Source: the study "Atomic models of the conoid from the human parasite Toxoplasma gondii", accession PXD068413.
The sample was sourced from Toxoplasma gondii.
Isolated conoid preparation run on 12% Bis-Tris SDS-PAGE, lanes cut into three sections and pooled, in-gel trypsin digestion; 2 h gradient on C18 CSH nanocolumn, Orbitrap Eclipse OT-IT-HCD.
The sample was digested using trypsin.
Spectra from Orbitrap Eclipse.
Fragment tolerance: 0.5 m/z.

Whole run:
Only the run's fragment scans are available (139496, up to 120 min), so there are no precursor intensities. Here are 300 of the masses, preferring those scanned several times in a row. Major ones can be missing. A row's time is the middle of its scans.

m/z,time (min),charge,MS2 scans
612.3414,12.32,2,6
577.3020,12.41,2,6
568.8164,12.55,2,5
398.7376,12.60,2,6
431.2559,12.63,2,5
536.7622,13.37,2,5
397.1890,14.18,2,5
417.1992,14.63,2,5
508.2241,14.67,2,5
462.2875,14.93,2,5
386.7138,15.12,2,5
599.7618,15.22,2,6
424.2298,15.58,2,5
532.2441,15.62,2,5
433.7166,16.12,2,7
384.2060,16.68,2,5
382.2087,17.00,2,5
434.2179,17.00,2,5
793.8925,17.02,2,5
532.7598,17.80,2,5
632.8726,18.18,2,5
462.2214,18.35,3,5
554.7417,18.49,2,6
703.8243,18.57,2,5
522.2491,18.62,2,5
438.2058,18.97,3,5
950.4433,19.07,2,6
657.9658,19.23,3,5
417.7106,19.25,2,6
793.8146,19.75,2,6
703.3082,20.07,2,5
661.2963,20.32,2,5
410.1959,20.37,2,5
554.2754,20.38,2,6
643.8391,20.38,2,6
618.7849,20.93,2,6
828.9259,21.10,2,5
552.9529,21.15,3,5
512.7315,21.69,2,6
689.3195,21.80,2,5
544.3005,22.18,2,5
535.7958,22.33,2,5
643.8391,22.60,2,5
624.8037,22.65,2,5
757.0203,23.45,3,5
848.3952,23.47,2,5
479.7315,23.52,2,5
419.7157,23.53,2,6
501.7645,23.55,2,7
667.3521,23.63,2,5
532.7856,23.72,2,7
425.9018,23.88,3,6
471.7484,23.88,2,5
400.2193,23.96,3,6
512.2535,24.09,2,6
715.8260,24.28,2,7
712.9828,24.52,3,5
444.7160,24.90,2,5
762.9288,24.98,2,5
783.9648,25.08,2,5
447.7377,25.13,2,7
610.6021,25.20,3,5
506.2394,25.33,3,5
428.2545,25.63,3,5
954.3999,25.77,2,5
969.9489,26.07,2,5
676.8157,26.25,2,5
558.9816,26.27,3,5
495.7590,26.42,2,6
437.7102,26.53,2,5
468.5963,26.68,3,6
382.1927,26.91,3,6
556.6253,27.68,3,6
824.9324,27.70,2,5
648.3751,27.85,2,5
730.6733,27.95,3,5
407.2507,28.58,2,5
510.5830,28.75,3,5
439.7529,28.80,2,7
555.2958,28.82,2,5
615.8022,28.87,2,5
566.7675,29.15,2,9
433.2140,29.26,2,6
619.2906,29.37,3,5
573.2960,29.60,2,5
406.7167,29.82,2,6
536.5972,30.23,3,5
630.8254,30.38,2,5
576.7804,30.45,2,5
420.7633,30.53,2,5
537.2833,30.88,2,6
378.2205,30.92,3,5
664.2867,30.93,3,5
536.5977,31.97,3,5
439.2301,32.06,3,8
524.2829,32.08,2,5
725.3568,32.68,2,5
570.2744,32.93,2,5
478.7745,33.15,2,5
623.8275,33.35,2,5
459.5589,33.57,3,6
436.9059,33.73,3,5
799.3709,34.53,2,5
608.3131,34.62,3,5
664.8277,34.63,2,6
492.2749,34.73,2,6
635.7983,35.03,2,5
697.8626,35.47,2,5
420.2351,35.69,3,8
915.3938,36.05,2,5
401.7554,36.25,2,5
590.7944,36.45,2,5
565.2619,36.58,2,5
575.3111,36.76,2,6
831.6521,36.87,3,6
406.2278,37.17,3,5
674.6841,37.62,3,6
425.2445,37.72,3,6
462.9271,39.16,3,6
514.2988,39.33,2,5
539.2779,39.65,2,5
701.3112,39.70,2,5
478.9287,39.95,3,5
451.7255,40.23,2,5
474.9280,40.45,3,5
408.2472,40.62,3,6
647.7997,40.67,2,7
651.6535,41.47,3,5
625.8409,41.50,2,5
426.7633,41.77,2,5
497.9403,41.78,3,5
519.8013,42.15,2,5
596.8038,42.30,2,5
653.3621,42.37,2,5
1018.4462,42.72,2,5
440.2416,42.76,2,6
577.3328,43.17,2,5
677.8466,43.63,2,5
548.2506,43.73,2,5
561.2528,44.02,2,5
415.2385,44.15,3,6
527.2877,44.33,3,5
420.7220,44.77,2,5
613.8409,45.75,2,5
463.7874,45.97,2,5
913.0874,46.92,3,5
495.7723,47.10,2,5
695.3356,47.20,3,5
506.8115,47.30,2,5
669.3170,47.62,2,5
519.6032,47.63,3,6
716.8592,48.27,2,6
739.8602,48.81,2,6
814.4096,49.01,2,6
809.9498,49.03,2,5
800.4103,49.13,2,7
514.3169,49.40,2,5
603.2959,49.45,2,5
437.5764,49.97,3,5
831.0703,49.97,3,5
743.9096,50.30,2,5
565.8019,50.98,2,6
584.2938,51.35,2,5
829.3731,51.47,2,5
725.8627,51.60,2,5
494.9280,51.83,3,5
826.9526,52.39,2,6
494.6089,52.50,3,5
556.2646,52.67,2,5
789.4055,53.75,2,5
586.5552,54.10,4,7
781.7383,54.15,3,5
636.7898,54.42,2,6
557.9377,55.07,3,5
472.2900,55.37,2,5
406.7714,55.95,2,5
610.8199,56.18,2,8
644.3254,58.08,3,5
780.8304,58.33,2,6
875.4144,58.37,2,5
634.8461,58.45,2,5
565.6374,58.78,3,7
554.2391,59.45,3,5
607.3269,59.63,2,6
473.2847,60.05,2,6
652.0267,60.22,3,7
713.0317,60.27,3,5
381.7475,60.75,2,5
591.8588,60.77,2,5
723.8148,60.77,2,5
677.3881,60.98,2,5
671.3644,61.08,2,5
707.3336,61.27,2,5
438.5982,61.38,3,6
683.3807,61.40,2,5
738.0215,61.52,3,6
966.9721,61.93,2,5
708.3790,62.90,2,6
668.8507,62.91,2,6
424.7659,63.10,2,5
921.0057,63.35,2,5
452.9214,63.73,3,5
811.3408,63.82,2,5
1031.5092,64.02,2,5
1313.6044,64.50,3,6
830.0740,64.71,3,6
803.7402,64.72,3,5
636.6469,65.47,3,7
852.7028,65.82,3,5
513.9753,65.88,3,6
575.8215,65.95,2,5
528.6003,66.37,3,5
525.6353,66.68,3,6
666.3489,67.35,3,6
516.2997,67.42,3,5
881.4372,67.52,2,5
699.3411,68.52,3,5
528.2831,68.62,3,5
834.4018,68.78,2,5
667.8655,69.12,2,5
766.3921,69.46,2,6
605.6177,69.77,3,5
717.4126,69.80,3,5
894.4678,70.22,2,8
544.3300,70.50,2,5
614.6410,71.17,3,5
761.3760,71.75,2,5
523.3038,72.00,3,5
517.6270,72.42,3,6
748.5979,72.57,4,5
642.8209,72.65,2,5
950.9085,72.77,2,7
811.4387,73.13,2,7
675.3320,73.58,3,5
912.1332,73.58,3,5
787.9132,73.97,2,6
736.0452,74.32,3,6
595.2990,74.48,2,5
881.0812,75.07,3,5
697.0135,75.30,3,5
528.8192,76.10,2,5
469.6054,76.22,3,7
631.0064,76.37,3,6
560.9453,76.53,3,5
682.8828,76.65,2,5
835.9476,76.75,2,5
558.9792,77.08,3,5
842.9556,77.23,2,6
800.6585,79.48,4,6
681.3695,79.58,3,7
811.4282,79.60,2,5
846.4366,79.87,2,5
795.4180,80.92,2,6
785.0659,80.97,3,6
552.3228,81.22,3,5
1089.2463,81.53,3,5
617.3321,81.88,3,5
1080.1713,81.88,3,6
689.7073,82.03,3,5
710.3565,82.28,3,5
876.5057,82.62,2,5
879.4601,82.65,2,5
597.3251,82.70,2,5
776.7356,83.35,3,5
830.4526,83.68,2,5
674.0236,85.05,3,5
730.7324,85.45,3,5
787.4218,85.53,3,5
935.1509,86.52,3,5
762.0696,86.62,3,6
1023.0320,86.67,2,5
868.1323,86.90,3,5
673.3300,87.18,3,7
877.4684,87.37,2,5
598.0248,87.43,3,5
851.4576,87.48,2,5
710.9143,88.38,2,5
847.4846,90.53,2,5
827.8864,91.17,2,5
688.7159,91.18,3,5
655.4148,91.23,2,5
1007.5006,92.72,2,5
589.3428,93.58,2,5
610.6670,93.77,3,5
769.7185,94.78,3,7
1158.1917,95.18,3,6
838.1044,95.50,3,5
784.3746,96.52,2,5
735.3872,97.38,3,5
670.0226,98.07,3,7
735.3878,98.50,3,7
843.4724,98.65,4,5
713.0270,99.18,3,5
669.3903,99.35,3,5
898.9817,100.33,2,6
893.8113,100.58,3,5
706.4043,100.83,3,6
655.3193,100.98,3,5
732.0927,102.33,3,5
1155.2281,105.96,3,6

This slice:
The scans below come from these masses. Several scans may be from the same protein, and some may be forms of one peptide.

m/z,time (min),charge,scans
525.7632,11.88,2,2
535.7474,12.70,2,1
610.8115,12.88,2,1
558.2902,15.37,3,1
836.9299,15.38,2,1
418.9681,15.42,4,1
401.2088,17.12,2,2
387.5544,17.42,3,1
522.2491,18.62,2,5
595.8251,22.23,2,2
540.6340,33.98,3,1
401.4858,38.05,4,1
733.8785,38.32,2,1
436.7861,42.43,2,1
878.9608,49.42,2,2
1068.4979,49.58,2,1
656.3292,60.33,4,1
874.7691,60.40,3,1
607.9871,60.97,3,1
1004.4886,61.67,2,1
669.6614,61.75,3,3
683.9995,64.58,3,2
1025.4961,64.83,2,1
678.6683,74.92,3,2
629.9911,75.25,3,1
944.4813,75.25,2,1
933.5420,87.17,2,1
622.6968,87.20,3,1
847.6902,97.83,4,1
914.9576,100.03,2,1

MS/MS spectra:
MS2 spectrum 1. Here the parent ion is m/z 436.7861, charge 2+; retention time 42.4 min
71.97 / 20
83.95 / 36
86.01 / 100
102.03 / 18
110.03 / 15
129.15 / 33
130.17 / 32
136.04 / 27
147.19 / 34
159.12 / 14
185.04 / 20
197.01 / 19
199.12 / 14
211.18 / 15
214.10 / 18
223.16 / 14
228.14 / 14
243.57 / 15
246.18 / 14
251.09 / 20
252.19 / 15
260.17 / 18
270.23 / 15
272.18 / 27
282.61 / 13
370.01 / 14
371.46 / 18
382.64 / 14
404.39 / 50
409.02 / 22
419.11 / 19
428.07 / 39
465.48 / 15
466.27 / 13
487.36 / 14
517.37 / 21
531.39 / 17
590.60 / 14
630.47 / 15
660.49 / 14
Assignment: unassigned

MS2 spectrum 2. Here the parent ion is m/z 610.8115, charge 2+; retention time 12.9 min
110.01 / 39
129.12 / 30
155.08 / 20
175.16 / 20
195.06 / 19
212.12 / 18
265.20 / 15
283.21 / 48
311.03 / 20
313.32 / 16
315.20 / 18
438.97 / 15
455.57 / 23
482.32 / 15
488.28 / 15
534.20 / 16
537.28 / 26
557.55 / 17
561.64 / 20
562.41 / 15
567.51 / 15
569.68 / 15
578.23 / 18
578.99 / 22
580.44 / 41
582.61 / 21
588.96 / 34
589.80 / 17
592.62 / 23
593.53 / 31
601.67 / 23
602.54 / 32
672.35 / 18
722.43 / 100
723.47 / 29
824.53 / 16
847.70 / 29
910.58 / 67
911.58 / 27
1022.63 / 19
Assignment: GPGVSTPHGGGAAR
Conf.: confident, 99%
Protein: Uncharacterized protein (TGME49_214910, S8EVW8)
Assignments: {"175.16": "y1", "488.28": "y6", "313.32": "y7++", "722.43": "y8", "910.58": "y10", "582.61": "y13++", "155.08": "b2", "212.12": "b3", "283.21": "a4", "601.67": "parent-H2O++", "110.01": "imm(H)", "723.47": "y8 M+1", "911.58": "y10 M+1"}

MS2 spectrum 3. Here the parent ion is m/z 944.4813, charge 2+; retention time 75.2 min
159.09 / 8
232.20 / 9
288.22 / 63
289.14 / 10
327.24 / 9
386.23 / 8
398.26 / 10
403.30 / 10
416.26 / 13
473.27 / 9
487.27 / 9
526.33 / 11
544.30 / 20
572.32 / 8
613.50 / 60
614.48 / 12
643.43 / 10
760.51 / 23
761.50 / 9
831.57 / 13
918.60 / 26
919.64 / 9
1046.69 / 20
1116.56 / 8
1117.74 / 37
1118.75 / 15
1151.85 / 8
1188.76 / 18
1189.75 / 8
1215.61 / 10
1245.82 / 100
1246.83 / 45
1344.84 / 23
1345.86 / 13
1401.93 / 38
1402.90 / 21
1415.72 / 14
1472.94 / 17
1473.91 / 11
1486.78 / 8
Assignment: AADSAAGVGAAQSAFPIDLR
Conf.: confident, 99%
Protein: Enoyl-acyl carrier reductase ENR (ENR, A0A125YZR0)
Assignments: {"288.22": "y2", "403.30": "y3", "613.50": "y5", "760.51": "y6", "831.57": "y7", "918.60": "y8", "1046.69": "y9", "1117.74": "y10", "1188.76": "y11", "1245.82": "y12", "1344.84": "y13", "1401.93": "y14", "1472.94": "y15", "416.26": "b5", "487.27": "b6", "544.30": "b7", "643.43": "b8", "386.23": "y3-NH3", "327.24": "b4-H2O", "398.26": "b5-H2O", "526.33": "b7-H2O", "614.48": "y5 M+1", "761.50": "y6 M+1", "919.64": "y8 M+1", "1118.75": "y10 M+1", "1189.75": "y11 M+1", "1246.83": "y12 M+1", "1345.86": "y13 M+1", "1402.90": "y14 M+1", "1473.91": "y15 M+1"}

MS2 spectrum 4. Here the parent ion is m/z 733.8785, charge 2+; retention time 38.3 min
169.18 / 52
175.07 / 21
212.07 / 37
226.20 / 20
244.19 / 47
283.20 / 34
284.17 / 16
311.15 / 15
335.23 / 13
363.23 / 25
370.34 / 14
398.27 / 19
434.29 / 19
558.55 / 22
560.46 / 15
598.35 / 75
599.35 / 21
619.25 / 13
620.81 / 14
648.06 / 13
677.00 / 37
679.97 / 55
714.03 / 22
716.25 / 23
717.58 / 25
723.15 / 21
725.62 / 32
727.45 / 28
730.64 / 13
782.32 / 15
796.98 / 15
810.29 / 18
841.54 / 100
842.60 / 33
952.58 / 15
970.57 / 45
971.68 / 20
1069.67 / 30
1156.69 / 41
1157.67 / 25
Assignment: GGPVSVEPGAASVDPK
Conf.: confident, 99%
Protein: Uncharacterized protein (TGME49_214910, S8EVW8)
Assignments: {"244.19": "y2", "841.54": "y9", "970.57": "y10", "1069.67": "y11", "1156.69": "y12", "677.00": "y14++", "212.07": "b3", "311.15": "b4", "398.27": "b5", "226.20": "y2-H2O", "727.45": "y8-NH3", "952.58": "y10-H2O", "370.34": "a5", "598.35": "a7 or y6-H2O", "842.60": "y9 M+1", "971.68": "y10 M+1", "1157.67": "y12 M+1"}

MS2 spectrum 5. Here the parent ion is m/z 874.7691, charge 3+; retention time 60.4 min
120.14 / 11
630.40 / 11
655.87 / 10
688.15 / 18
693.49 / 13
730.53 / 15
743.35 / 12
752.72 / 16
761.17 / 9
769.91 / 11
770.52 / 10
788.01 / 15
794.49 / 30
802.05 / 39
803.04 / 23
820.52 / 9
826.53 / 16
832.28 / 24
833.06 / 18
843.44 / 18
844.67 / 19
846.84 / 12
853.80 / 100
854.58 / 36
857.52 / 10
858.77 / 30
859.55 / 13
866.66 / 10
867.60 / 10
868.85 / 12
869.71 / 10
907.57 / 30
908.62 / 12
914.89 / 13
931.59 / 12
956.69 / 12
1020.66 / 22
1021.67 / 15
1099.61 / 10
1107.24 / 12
Assignment: M[Oxidation]LVGRDDKPAC[Carbamidomethyl]DEVIITGLGM[Oxidation]ATK
Conf.: fairly confident, 90%
Protein: Alba 2 (TGME49_218820, A0A125YFQ8)
Assignments: {"693.49": "y7", "794.49": "y8", "907.57": "y9", "1020.66": "y10", "846.84": "y16++", "931.59": "b8", "1099.61": "b10", "630.40": "b11++", "688.15": "b12++", "752.72": "b13++", "802.05": "b14++", "858.77": "b15++", "914.89": "b16++", "743.35": "b13-H2O++", "956.69": "b17-H2O++", "120.14": "a1", "868.85": "parent-H2O+++", "908.62": "y9 M+1", "1021.67": "y10 M+1"}

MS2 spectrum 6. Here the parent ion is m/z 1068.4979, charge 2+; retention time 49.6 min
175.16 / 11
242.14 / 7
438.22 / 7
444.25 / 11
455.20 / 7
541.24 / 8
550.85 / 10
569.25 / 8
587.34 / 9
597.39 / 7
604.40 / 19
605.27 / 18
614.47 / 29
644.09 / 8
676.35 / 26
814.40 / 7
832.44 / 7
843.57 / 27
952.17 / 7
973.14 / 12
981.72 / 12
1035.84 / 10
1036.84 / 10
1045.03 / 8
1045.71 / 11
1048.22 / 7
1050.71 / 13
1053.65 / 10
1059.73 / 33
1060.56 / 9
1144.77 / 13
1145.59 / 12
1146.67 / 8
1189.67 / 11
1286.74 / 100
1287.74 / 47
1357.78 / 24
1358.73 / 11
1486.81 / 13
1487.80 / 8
Assignment: SSPGSSFEAPGSSDSAAPLTQR
Conf.: fairly confident, 90%
Protein: Uncharacterized protein (TGME49_214910, S8EVW8)
Assignments: {"614.47": "y5", "843.57": "y8", "1045.71": "y10", "1189.67": "y12", "1286.74": "y13", "644.09": "y13++", "1357.78": "y14", "1486.81": "y15", "981.72": "y20++", "597.39": "y5-NH3", "832.44": "b9-H2O", "175.16": "b2 or y1", "1059.73": "parent-H2O++", "1287.74": "y13 M+1", "1358.73": "y14 M+1", "1487.80": "y15 M+1"}

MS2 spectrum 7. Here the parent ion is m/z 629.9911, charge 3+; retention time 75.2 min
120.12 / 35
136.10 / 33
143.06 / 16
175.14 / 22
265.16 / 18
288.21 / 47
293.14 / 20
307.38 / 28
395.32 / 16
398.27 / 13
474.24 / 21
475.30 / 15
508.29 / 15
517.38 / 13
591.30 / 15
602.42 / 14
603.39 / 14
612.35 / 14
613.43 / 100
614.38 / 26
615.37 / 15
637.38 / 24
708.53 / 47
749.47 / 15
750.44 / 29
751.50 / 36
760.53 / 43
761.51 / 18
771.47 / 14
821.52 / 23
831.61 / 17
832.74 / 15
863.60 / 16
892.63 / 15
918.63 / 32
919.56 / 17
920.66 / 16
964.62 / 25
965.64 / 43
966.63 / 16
The same neutral mass as scan 3, at another charge and at about the same time. Shared peaks include scan 3's y2, y5, y6, y7 and y8.
Assignment: AADSAAGVGAAQSAFPIDLR
Conf.: fairly confident, 90%
Protein: Enoyl-acyl carrier reductase ENR (ENR, A0A125YZR0)
Assignments: {"175.14": "y1", "288.21": "y2", "613.43": "y5", "307.38": "y5++", "760.53": "y6", "831.61": "y7", "918.63": "y8", "143.06": "b2", "771.47": "b10", "398.27": "b5-H2O", "120.12": "imm(F)", "614.38": "y5 M+1", "761.51": "y6 M+1", "919.56": "y8 M+1"}

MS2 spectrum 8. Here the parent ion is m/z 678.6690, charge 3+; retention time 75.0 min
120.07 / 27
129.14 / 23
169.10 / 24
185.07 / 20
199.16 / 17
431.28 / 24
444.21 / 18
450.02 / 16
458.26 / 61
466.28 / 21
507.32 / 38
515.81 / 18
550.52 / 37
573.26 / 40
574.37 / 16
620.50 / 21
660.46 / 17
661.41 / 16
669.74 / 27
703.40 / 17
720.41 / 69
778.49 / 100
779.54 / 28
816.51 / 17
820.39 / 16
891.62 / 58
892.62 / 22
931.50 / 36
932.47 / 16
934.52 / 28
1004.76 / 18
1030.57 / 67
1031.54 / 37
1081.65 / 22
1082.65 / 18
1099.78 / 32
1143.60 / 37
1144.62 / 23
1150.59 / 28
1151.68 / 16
Assignment: DDKPAC[Carbamidomethyl]DEVIITGLGMATK
Conf.: fairly confident, 90%
Protein: Alba 2 (TGME49_218820, A0A125YFQ8)
Assignments: {"507.32": "y5", "620.50": "y6", "778.49": "y8", "891.62": "y9", "1004.76": "y10", "931.50": "b8", "466.28": "b8++", "1030.57": "b9", "515.81": "b9++", "1143.60": "b10", "129.14": "y1-H2O", "660.46": "y7-NH3", "779.54": "y8 M+1", "892.62": "y9 M+1", "932.47": "b8 M+1", "1031.54": "b9 M+1", "1144.62": "b10 M+1"}

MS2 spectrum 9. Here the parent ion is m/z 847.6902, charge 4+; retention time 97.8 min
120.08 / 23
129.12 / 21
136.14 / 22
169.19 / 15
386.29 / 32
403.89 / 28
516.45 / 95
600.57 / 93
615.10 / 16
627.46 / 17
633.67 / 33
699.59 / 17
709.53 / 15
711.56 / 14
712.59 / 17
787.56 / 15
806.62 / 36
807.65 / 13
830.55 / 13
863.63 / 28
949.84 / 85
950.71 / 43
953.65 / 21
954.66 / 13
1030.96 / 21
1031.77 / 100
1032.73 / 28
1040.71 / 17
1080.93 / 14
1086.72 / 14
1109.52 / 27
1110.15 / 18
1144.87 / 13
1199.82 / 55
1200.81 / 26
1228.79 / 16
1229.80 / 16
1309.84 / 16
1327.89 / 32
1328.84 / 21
Assignment: KLPDGSLIEFAGVYPLDAAFDKPEDVPQDIK
Conf.: fairly confident, 90%
Protein: Enoyl-acyl carrier reductase ENR (ENR, A0A125YZR0)
Assignments: {"600.57": "y5", "699.59": "y6", "1040.71": "y9", "949.84": "y17++", "633.67": "y17+++", "1030.96": "y18++", "1080.93": "y19++", "1109.52": "y20++", "1144.87": "y21++", "711.56": "b7", "953.65": "b9", "1228.79": "b12", "615.10": "b12++", "1327.89": "b13", "129.12": "y1-H2O", "806.62": "b8-H2O", "1309.84": "b13-H2O", "120.08": "imm(F)", "136.14": "imm(Y)", "954.66": "b9 M+1", "1328.84": "b13 M+1"}

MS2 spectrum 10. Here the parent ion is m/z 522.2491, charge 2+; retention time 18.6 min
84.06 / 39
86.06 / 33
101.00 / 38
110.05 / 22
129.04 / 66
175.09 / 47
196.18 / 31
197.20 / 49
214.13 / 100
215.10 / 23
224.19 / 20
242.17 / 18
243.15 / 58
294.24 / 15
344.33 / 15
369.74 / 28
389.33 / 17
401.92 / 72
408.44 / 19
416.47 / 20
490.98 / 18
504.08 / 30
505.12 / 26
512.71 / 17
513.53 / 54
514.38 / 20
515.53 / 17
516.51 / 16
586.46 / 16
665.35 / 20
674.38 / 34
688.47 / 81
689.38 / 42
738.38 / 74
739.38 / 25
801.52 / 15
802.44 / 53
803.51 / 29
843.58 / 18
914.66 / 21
Assignment: unknown

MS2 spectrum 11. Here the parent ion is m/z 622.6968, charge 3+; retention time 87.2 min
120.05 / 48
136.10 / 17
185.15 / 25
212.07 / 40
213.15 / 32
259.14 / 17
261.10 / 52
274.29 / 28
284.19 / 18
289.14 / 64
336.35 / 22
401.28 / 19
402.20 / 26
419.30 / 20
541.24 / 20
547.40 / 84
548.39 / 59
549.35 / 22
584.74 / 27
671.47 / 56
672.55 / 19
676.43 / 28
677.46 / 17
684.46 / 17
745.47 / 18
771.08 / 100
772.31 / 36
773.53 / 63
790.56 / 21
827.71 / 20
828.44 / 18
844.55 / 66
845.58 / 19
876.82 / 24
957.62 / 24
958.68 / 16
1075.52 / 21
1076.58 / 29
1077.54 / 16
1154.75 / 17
Assignment: LVAPALFPADVTPAASVVK
Conf.: fairly confident, 90%
Protein: Uncharacterized protein (TGME49_214910, S8EVW8)
Assignments: {"671.47": "y7", "336.35": "y7++", "1154.75": "y12", "827.71": "y17++", "876.82": "y18++", "284.19": "b3", "1076.58": "b11-H2O", "185.15": "a2", "684.46": "a7", "547.40": "b6-H2O or b11++", "120.05": "imm(F)", "672.55": "y7 M+1", "1077.54": "b11-H2O M+1"}

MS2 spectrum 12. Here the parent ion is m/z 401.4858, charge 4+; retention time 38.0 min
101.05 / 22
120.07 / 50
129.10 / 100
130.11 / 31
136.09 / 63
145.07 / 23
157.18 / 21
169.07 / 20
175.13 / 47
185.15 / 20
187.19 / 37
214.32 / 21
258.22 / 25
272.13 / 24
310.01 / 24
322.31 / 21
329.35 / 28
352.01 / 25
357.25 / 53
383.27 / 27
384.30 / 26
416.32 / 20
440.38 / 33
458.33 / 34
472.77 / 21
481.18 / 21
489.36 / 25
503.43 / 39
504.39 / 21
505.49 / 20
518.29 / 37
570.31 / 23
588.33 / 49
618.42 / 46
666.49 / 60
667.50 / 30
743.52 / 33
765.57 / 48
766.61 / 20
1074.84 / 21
Assignment: SGSTRVLITTDLLAR
Conf.: leaning, 80%
Assignments: {"175.13": "y1", "145.07": "b2", "489.36": "b5", "588.33": "b6", "157.18": "y1-H2O", "458.33": "b9++ or y12+++", "570.31": "b6-H2O or y5-NH3"}

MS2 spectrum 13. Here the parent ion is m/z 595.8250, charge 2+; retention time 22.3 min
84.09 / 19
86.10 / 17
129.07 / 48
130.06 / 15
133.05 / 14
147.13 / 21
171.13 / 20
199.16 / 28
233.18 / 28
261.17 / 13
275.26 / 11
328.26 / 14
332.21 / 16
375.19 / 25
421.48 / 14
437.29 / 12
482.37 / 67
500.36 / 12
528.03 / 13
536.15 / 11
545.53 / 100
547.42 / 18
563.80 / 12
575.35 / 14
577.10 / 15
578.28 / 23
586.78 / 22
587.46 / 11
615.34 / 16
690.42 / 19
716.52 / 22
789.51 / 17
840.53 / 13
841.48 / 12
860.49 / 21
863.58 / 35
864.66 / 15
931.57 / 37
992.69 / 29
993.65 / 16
Assignment: TPEFAEQIKK
Conf.: confident, 99%
Protein: Alba 2 (TGME49_218820, A0A125YFQ8)
Assignments: {"147.13": "y1", "275.26": "y2", "716.52": "y6", "863.58": "y7", "992.69": "y8", "545.53": "y9++", "199.16": "b2", "328.26": "b3", "129.07": "y1-H2O", "171.13": "a2", "586.78": "parent-H2O++", "86.10": "imm(L/I)", "864.66": "y7 M+1", "993.65": "y8 M+1"}

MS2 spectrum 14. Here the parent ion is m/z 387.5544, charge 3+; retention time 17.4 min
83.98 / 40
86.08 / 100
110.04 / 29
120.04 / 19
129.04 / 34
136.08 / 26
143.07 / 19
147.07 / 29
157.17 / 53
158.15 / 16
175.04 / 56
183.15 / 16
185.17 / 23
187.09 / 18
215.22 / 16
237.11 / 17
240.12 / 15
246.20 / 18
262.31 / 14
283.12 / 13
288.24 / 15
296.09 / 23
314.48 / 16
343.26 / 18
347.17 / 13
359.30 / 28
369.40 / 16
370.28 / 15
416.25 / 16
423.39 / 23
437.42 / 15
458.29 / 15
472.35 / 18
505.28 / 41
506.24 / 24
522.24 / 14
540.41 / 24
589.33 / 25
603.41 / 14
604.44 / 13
Assignment: unassigned

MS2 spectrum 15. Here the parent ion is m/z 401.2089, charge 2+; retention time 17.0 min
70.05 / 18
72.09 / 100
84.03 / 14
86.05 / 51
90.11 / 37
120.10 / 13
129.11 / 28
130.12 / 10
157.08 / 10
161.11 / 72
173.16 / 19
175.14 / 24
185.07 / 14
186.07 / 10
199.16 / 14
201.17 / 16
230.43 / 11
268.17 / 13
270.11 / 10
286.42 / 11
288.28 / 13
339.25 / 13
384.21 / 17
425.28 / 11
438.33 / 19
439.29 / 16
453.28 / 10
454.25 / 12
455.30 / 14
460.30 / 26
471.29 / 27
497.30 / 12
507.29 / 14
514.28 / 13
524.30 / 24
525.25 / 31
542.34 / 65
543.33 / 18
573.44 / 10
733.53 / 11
Assignment: SPTANAVAA
Conf.: confident, 99%
Protein: Alba 2 (TGME49_218820, A0A125YFQ8)
Assignments: {"90.11": "y1", "161.11": "y2", "185.07": "b2", "471.29": "b5", "542.34": "b6", "268.17": "b3-H2O", "339.25": "b4-H2O", "453.28": "b5-H2O", "454.25": "b5-NH3", "524.30": "b6-H2O", "525.25": "b6-NH3", "157.08": "a2", "514.28": "a6", "70.05": "imm(P)", "72.09": "imm(V)", "543.33": "b6 M+1"}

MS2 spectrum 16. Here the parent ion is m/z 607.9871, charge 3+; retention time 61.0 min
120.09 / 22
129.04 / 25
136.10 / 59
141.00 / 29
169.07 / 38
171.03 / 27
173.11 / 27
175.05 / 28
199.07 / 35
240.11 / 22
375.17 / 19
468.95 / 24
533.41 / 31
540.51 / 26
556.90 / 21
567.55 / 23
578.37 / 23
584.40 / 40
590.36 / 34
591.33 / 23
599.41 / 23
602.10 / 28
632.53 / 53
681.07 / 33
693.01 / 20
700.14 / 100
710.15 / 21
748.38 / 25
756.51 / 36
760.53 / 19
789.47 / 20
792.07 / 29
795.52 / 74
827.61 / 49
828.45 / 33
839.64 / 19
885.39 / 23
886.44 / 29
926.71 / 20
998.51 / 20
Assignment: APAALSTVLLHSAADGGDR
Conf.: confident, 99%
Protein: Uncharacterized protein (TGME49_214910, S8EVW8)
Assignments: {"175.05": "y1", "590.36": "y6", "748.38": "y8", "885.39": "y9", "998.51": "y10", "700.14": "y14++", "756.51": "y15++", "792.07": "y16++", "827.61": "y17++", "169.07": "b2", "240.11": "b3", "710.15": "b15++", "141.00": "a2", "584.40": "y18+++ or a7", "602.10": "parent-H2O+++"}

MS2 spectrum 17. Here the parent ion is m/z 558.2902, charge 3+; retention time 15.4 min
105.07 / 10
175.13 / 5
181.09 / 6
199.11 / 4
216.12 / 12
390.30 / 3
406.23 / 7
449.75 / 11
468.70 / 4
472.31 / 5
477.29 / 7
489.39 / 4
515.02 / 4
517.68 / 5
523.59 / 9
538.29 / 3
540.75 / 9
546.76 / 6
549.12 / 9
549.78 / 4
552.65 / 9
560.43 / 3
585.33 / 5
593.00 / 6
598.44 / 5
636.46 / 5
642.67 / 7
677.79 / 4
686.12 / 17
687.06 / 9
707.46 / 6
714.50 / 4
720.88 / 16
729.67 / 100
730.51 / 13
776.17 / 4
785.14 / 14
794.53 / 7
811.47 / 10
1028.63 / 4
Assignment: SQSSVRPHSAFVTNR
Conf.: confident, 99%
Protein: Enoyl-acyl carrier reductase ENR (ENR, A0A125YZR0)
Assignments: {"175.13": "y1", "636.46": "y5", "707.46": "y6", "794.53": "y7", "1028.63": "y9", "515.02": "y9++", "686.12": "y12++", "729.67": "y13++", "216.12": "b2", "199.11": "b2-NH3", "552.65": "parent-H2O+++"}

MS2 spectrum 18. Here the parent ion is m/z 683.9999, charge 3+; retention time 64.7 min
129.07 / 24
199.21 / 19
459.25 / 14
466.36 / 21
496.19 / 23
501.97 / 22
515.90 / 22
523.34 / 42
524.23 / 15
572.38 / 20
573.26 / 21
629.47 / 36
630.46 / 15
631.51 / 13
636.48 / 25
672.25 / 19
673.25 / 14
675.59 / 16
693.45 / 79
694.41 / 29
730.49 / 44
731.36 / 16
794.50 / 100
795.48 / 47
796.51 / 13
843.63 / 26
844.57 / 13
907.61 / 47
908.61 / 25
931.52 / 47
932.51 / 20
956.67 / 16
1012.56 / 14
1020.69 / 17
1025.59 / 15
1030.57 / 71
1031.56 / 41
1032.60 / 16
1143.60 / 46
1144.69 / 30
Compared with scan 8, this peptide measures about 15.99 Da heavier. The peaks in common include scan 8's b8, b9, b9++ and b10. Shifted by that mass: scan 8's y5 to 523.34, y6 to 636.48, y8 to 794.50, y9 to 907.61, y10 to 1020.69.
Assignment: DDKPAC[Carbamidomethyl]DEVIITGLGM[Oxidation]ATK
Conf.: fairly confident, 90%
Protein: Alba 2 (TGME49_218820, A0A125YFQ8)
Assignments: {"466.36": "y4", "523.34": "y5", "636.48": "y6", "693.45": "y7", "794.50": "y8", "907.61": "y9", "1020.69": "y10", "931.52": "b8", "1030.57": "b9", "515.90": "b9++", "1143.60": "b10", "572.38": "b10++", "501.97": "y10-H2O++", "1012.56": "b9-H2O", "524.23": "y5 M+1", "694.41": "y7 M+1", "795.48": "y8 M+1", "908.61": "y9 M+1", "932.51": "b8 M+1", "1031.56": "b9 M+1", "1144.69": "b10 M+1"}

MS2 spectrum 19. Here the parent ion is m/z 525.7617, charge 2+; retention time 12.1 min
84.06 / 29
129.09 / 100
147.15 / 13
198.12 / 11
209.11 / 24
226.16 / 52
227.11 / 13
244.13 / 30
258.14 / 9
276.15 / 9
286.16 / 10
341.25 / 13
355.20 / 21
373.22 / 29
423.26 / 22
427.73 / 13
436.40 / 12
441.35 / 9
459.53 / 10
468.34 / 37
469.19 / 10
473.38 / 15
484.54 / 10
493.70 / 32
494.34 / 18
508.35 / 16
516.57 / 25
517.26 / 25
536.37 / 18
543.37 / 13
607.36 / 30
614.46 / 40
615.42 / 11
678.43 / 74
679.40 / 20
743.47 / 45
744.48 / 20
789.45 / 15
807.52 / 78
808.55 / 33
Assignment: DKEAALM[Oxidation]EK
Conf.: confident, 99%
Protein: Alba 2 (TGME49_218820, A0A125YFQ8)
Assignments: {"147.15": "y1", "276.15": "y2", "423.26": "y3", "536.37": "y4", "607.36": "y5", "678.43": "y6", "807.52": "y7", "468.34": "y8++", "244.13": "b2", "373.22": "b3", "129.09": "y1-H2O", "789.45": "y7-H2O", "226.16": "b2-H2O", "355.20": "b3-H2O", "258.14": "b5++ or y2-H2O", "679.40": "y6 M+1", "808.55": "y7 M+1"}

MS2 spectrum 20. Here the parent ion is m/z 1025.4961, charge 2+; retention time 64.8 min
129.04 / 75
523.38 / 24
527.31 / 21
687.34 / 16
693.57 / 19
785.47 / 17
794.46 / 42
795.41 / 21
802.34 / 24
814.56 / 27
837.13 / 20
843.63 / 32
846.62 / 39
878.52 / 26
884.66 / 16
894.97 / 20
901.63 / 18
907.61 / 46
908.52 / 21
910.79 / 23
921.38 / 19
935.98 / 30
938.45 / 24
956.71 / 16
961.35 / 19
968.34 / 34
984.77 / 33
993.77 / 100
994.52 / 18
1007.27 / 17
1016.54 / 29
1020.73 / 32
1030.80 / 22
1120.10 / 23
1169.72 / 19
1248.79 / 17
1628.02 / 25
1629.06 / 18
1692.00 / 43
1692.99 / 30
The same neutral mass as scan 18, at another charge and at about the same time. The peaks in common include that scan's y5, y7, y8, y9 and y10.
Assignment: DDKPAC[Carbamidomethyl]DEVIITGLGM[Oxidation]ATK
Conf.: confident, 99%
Protein: Alba 2 (TGME49_218820, A0A125YFQ8)
Assignments: {"523.38": "y5", "693.57": "y7", "794.46": "y8", "907.61": "y9", "1020.73": "y10", "1248.79": "y12", "1692.00": "y16", "846.62": "y16++", "910.79": "y17++", "968.34": "y18++", "527.31": "b5", "687.34": "b6", "802.34": "b7", "129.04": "y1-H2O", "901.63": "y17-H2O++", "785.47": "b7-NH3", "1016.54": "parent-H2O++", "795.41": "y8 M+1", "908.52": "y9 M+1", "1692.99": "y16 M+1"}

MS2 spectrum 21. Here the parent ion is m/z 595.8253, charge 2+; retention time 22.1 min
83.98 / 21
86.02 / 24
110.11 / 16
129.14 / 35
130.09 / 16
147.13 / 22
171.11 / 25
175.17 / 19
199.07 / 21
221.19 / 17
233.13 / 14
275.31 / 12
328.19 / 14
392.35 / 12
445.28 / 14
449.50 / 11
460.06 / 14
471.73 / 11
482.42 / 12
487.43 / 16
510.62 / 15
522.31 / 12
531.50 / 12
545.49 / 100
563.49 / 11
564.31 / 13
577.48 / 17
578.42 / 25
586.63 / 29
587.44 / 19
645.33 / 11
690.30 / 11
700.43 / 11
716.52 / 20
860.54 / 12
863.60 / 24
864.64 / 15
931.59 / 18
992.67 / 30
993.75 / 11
The same precursor as scan 13 and at about the same time. Recurring here: that scan's b2, b3, y1, y2, y6, y7, y8 and y9++.
Assignment: TPEFAEQIKK
Conf.: confident, 99%
Protein: Alba 2 (TGME49_218820, A0A125YFQ8)
Assignments: {"147.13": "y1", "275.31": "y2", "645.33": "y5", "716.52": "y6", "863.60": "y7", "992.67": "y8", "545.49": "y9++", "199.07": "b2", "328.19": "b3", "129.14": "y1-H2O", "171.11": "a2", "86.02": "imm(L/I)", "864.64": "y7 M+1", "993.75": "y8 M+1"}

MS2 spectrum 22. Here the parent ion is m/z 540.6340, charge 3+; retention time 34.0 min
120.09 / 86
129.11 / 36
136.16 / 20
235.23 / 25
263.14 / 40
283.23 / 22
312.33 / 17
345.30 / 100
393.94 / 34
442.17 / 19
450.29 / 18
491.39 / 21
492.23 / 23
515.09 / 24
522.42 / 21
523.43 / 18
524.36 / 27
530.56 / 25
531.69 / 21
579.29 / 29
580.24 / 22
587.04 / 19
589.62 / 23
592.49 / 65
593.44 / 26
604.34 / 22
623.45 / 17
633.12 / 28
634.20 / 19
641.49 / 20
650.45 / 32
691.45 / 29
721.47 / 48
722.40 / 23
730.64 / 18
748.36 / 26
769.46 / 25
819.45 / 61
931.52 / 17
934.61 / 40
Assignment: AGPRPLPPLAASETSR
Conf.: confident, 99%
Protein: C2H2-type domain-containing protein (TGME49_239070, S8FB06)
Assignments: {"492.23": "y4", "579.29": "y5", "650.45": "y6", "721.47": "y7", "931.52": "y9", "515.09": "y10++", "129.11": "b2", "592.49": "b6", "345.30": "b7++", "393.94": "b8++", "450.29": "b9++", "593.44": "b6 M+1", "722.40": "y7 M+1"}

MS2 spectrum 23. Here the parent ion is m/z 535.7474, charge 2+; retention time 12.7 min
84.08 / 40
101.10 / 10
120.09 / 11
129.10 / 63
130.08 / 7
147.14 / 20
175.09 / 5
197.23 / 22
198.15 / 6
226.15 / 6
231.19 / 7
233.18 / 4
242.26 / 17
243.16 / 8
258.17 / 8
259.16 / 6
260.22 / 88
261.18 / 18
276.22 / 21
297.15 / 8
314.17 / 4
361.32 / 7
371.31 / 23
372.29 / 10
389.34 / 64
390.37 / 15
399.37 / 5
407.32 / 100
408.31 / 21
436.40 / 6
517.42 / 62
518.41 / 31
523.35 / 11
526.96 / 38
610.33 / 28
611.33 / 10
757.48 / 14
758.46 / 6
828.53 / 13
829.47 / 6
Assignment: QNAFSSSSSR
Conf.: fairly confident, 90%
Protein: Enoyl-acyl carrier reductase ENR (ENR, A0A125YZR0)
Assignments: {"175.09": "y1", "436.40": "y4", "523.35": "y5", "610.33": "y6", "757.48": "y7", "828.53": "y8", "243.16": "b2", "314.17": "b3", "226.15": "b2-NH3", "297.15": "b3-NH3", "101.10": "a1", "526.96": "parent-H2O++", "120.09": "imm(F)", "611.33": "y6 M+1", "758.46": "y7 M+1", "829.47": "y8 M+1"}

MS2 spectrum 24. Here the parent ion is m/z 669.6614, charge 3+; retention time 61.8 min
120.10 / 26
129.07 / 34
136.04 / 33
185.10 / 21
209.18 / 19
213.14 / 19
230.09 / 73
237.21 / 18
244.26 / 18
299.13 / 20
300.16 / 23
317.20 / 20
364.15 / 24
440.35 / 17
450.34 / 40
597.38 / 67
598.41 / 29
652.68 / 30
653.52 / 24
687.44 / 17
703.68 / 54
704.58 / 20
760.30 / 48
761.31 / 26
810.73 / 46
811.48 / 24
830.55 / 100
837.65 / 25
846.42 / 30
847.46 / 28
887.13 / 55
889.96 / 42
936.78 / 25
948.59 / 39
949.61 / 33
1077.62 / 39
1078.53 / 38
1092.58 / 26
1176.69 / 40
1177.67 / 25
Assignment: DNSATITKVETSYFSSTR
Conf.: confident, 99%
Protein: Alba 2 (TGME49_218820, A0A125YFQ8)
Assignments: {"450.34": "y4", "597.38": "y5", "847.46": "y7", "948.59": "y8", "1077.62": "y9", "1176.69": "y10", "652.68": "y11++", "703.68": "y12++", "810.73": "y14++", "846.42": "y15++", "230.09": "b2", "317.20": "b3", "213.14": "b2-NH3", "300.16": "b3-NH3", "299.13": "b3-H2O or y5++", "760.30": "y13++ or y6", "120.10": "imm(F)", "136.04": "imm(Y)", "598.41": "y5 M+1", "1177.67": "y10 M+1"}

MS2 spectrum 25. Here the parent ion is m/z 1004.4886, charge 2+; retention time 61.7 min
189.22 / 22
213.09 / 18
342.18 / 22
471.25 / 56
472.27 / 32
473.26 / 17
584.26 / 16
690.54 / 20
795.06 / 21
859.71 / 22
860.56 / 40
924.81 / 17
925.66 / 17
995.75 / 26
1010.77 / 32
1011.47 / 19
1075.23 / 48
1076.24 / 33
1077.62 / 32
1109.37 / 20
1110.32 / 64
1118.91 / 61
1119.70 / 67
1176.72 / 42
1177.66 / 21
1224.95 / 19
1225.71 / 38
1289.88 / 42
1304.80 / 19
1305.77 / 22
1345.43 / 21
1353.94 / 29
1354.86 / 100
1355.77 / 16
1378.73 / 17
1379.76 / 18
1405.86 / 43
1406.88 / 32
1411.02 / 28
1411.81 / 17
Assignment: DNSATITKVETSYFSSTR isolated at M+1
Conf.: fairly confident, 85%
Protein: Alba 2 (TGME49_218820, A0A125YFQ8)
Assignments: {"1077.62": "y9", "1176.72": "y10", "1304.80": "y11", "1405.86": "y12", "1411.02": "b13", "213.09": "b2-NH3", "471.25": "b5-H2O", "584.26": "b6-H2O", "1177.66": "y10 M+1", "1406.88": "y12 M+1"}

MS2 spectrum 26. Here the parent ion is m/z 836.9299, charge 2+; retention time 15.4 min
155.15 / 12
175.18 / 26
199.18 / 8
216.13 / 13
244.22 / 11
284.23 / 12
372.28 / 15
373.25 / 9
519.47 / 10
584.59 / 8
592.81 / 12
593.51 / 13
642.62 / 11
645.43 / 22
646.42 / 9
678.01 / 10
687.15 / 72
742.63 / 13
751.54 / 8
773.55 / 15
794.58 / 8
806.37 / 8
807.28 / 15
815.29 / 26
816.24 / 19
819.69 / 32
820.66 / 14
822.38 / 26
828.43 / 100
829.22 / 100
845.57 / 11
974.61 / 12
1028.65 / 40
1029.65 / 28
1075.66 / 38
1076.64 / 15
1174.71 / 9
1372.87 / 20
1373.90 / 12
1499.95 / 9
Same neutral mass as scan 17, in a different charge state and at about the same time. The peaks in common include scan 17's b2, y1, y7 and y9.
Assignment: SQSSVRPHSAFVTNR
Conf.: confident, 99%
Protein: Enoyl-acyl carrier reductase ENR (ENR, A0A125YZR0)
Assignments: {"175.18": "y1", "794.58": "y7", "1028.65": "y9", "216.13": "b2", "645.43": "b6", "519.47": "b10++", "199.18": "b2-NH3", "372.28": "b4-H2O or y3-H2O", "592.81": "y10++ or b11++", "642.62": "y11++ or b12++", "646.42": "b6 M+1", "1029.65": "y9 M+1"}

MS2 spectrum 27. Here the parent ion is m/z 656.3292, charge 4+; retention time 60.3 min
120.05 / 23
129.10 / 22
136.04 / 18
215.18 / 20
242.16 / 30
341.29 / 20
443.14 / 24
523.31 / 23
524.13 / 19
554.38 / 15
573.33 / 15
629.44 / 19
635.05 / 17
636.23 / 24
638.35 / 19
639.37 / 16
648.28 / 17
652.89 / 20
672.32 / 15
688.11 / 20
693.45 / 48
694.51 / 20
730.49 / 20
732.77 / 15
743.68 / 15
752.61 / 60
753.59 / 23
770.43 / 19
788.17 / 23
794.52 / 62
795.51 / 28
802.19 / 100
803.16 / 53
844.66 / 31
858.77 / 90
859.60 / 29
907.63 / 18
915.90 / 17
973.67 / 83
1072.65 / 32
Same neutral mass as scan 5, at another charge and at about the same time. Shared peaks include scan 5's b13++, b14++, b15++, y7, y8 and y9.
Assignment: M[Oxidation]LVGRDDKPAC[Carbamidomethyl]DEVIITGLGM[Oxidation]ATK
Conf.: fairly confident, 90%
Protein: Alba 2 (TGME49_218820, A0A125YFQ8)
Assignments: {"523.31": "y5", "636.23": "y6", "693.45": "y7", "794.52": "y8", "907.63": "y9", "788.17": "y22+++", "573.33": "b5", "752.61": "b13++", "802.19": "b14++", "858.77": "b15++", "129.10": "y1-H2O", "120.05": "a1", "688.11": "b12++ or b6", "694.51": "y7 M+1", "795.51": "y8 M+1"}

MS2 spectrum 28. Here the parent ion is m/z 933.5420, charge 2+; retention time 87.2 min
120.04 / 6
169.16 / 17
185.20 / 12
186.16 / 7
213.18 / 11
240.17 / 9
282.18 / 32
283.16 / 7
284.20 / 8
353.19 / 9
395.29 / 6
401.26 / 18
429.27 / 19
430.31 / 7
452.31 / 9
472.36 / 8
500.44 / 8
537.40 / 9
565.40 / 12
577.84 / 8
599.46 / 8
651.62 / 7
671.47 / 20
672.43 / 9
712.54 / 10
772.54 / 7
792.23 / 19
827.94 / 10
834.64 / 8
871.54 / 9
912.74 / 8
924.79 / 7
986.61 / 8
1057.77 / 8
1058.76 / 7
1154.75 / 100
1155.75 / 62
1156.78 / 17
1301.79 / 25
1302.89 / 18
The same neutral mass as scan 11, at another charge and at about the same time. Shared peaks include that scan's b3, y7, y12 and y17++.
Assignment: LVAPALFPADVTPAASVVK
Conf.: confident, 99%
Protein: Uncharacterized protein (TGME49_214910, S8EVW8)
Assignments: {"671.47": "y7", "772.54": "y8", "871.54": "y9", "986.61": "y10", "1057.77": "y11", "1154.75": "y12", "577.84": "y12++", "1301.79": "y13", "651.62": "y13++", "792.23": "y16++", "827.94": "y17++", "213.18": "b2", "284.20": "b3", "452.31": "b5", "565.40": "b6", "712.54": "b7", "185.20": "a2", "353.19": "a4", "537.40": "a6", "924.79": "parent-H2O++", "120.04": "imm(F)", "672.43": "y7 M+1", "1058.76": "y11 M+1", "1155.75": "y12 M+1", "1302.89": "y13 M+1"}

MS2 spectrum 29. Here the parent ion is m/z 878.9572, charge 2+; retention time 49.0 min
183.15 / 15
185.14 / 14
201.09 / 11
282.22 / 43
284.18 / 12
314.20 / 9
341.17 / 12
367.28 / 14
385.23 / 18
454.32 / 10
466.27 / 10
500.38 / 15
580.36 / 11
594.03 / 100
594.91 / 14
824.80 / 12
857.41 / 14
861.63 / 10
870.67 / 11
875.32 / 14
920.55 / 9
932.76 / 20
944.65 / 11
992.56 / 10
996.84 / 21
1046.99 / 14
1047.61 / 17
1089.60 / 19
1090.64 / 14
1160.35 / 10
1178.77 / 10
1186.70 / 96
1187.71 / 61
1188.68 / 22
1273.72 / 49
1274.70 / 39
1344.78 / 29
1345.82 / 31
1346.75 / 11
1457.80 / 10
Assignment: VTVIASPPDTETSVGGAR
Conf.: fairly confident, 90%
Protein: Uncharacterized protein (TGME49_214910, S8EVW8)
Assignments: {"992.56": "y10", "1089.60": "y11", "1186.70": "y12", "594.03": "y12++", "1273.72": "y13", "1344.78": "y14", "1457.80": "y15", "201.09": "b2", "183.15": "b2-H2O", "282.22": "b3-H2O", "466.27": "b5-H2O", "1090.64": "y11 M+1", "1187.71": "y12 M+1", "1274.70": "y13 M+1"}

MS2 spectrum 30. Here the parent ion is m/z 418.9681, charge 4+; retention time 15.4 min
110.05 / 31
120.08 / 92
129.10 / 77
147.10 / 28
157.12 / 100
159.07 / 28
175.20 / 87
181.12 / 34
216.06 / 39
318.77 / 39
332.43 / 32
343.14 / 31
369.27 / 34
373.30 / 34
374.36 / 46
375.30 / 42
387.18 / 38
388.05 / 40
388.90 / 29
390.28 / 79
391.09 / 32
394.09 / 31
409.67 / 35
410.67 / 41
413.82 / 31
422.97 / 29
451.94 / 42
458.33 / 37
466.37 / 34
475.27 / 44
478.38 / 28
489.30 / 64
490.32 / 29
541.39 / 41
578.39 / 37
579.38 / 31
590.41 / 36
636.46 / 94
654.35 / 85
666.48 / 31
Same neutral mass as scan 17, in a different charge state and at about the same time. Recurring here: that scan's b2, y1 and y5.
Assignment: SQSSVRPHSAFVTNR
Conf.: confident, 99%
Protein: Enoyl-acyl carrier reductase ENR (ENR, A0A125YZR0)
Assignments: {"175.20": "y1", "390.28": "y3", "636.46": "y5", "466.37": "y8++", "216.06": "b2", "489.30": "y4 or b5", "110.05": "imm(H)", "120.08": "imm(F)"}

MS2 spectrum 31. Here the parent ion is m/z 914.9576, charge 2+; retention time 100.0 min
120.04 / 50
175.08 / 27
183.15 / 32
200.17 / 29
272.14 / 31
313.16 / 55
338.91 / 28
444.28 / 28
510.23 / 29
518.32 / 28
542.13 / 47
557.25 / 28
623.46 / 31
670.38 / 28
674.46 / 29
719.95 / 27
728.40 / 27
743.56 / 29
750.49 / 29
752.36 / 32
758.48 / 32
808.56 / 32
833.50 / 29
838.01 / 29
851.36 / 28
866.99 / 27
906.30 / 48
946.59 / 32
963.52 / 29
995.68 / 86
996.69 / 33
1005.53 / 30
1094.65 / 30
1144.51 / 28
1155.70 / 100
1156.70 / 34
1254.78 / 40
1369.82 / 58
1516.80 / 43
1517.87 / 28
Assignment: QALFDVC[Carbamidomethyl]PASYAALFR
Conf.: confident, 98%
Protein: Transcription initiation factor TFIID complex subunit TAF8 (TAF8, A0A125YNW1)
Assignments: {"175.08": "y1", "995.68": "y9", "1155.70": "y10", "1254.78": "y11", "1369.82": "y12", "1516.80": "y13", "851.36": "y15++", "200.17": "b2", "313.16": "b3", "674.46": "b6", "183.15": "b2-NH3", "557.25": "b5-H2O", "906.30": "parent-H2O++", "120.04": "imm(F)", "996.69": "y9 M+1", "1156.70": "y10 M+1", "1517.87": "y13 M+1"}

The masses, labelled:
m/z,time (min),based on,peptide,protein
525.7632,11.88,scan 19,DKEAALM[Oxidation]EK,Alba 2 (A0A125YFQ8)
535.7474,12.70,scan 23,QNAFSSSSSR,ENR
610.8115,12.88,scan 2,GPGVSTPHGGGAAR,Uncharacterized protein (S8EVW8)
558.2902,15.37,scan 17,SQSSVRPHSAFVTNR,ENR
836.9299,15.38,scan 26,SQSSVRPHSAFVTNR,ENR
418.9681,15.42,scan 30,SQSSVRPHSAFVTNR,ENR
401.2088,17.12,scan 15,SPTANAVAA,Alba 2 (A0A125YFQ8)
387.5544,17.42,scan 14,unknown,-
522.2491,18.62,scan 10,unknown,-
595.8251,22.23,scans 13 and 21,TPEFAEQIKK,Alba 2 (A0A125YFQ8)
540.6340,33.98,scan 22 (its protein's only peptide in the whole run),AGPRPLPPLAASETSR,C2H2-type domain-containing protein (S8FB06) (rests on one peptide)
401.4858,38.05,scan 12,SGSTRVLITTDLLAR (uncertain),-
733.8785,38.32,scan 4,GGPVSVEPGAASVDPK,Uncharacterized protein (S8EVW8)
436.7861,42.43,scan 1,unknown,-
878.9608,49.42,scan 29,VTVIASPPDTETSVGGAR,Uncharacterized protein (S8EVW8)
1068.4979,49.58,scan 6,SSPGSSFEAPGSSDSAAPLTQR,Uncharacterized protein (S8EVW8)
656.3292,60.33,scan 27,M[Oxidation]LVGRDDKPAC[Carbamidomethyl]DEVIITGLGM[Oxidation]ATK,Alba 2 (A0A125YFQ8)
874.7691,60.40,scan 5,M[Oxidation]LVGRDDKPAC[Carbamidomethyl]DEVIITGLGM[Oxidation]ATK,Alba 2 (A0A125YFQ8)
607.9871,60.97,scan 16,APAALSTVLLHSAADGGDR,Uncharacterized protein (S8EVW8)
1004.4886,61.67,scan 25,DNSATITKVETSYFSSTR isolated at M+1,Alba 2 (A0A125YFQ8)
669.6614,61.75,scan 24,DNSATITKVETSYFSSTR,Alba 2 (A0A125YFQ8)
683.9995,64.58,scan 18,DDKPAC[Carbamidomethyl]DEVIITGLGM[Oxidation]ATK,Alba 2 (A0A125YFQ8)
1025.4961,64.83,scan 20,DDKPAC[Carbamidomethyl]DEVIITGLGM[Oxidation]ATK,Alba 2 (A0A125YFQ8)
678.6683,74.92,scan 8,DDKPAC[Carbamidomethyl]DEVIITGLGMATK,Alba 2 (A0A125YFQ8)
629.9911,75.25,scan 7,AADSAAGVGAAQSAFPIDLR,ENR
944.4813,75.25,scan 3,AADSAAGVGAAQSAFPIDLR,ENR
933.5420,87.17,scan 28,LVAPALFPADVTPAASVVK,Uncharacterized protein (S8EVW8)
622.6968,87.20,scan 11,LVAPALFPADVTPAASVVK,Uncharacterized protein (S8EVW8)
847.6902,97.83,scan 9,KLPDGSLIEFAGVYPLDAAFDKPEDVPQDIK,ENR
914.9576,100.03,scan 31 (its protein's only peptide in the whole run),QALFDVC[Carbamidomethyl]PASYAALFR,TAF8 (rests on one peptide)

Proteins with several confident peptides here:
- Scans 2, 4, 6, 11, 16, 28 and 29: 6 peptides of Uncharacterized protein (TGME49_214910, S8EVW8). These scans cover residues 181-202, 379-397, 468-497, 542-560 and 625-642 of its 750 residues.
- Scans 3, 7, 9, 17, 23, 26 and 30: 4 peptides of Enoyl-acyl carrier reductase ENR (ENR, A0A125YZR0). These scans cover residues 54-78, 91-110 and 166-196 of its 417 residues.
- Scans 5, 8, 13, 15, 18, 19, 20, 21, 24, 25 and 27: 6 peptides of Alba 2 (TGME49_218820, A0A125YFQ8). These scans cover residues 53-76, 88-105 and 121-148 of its 148 residues.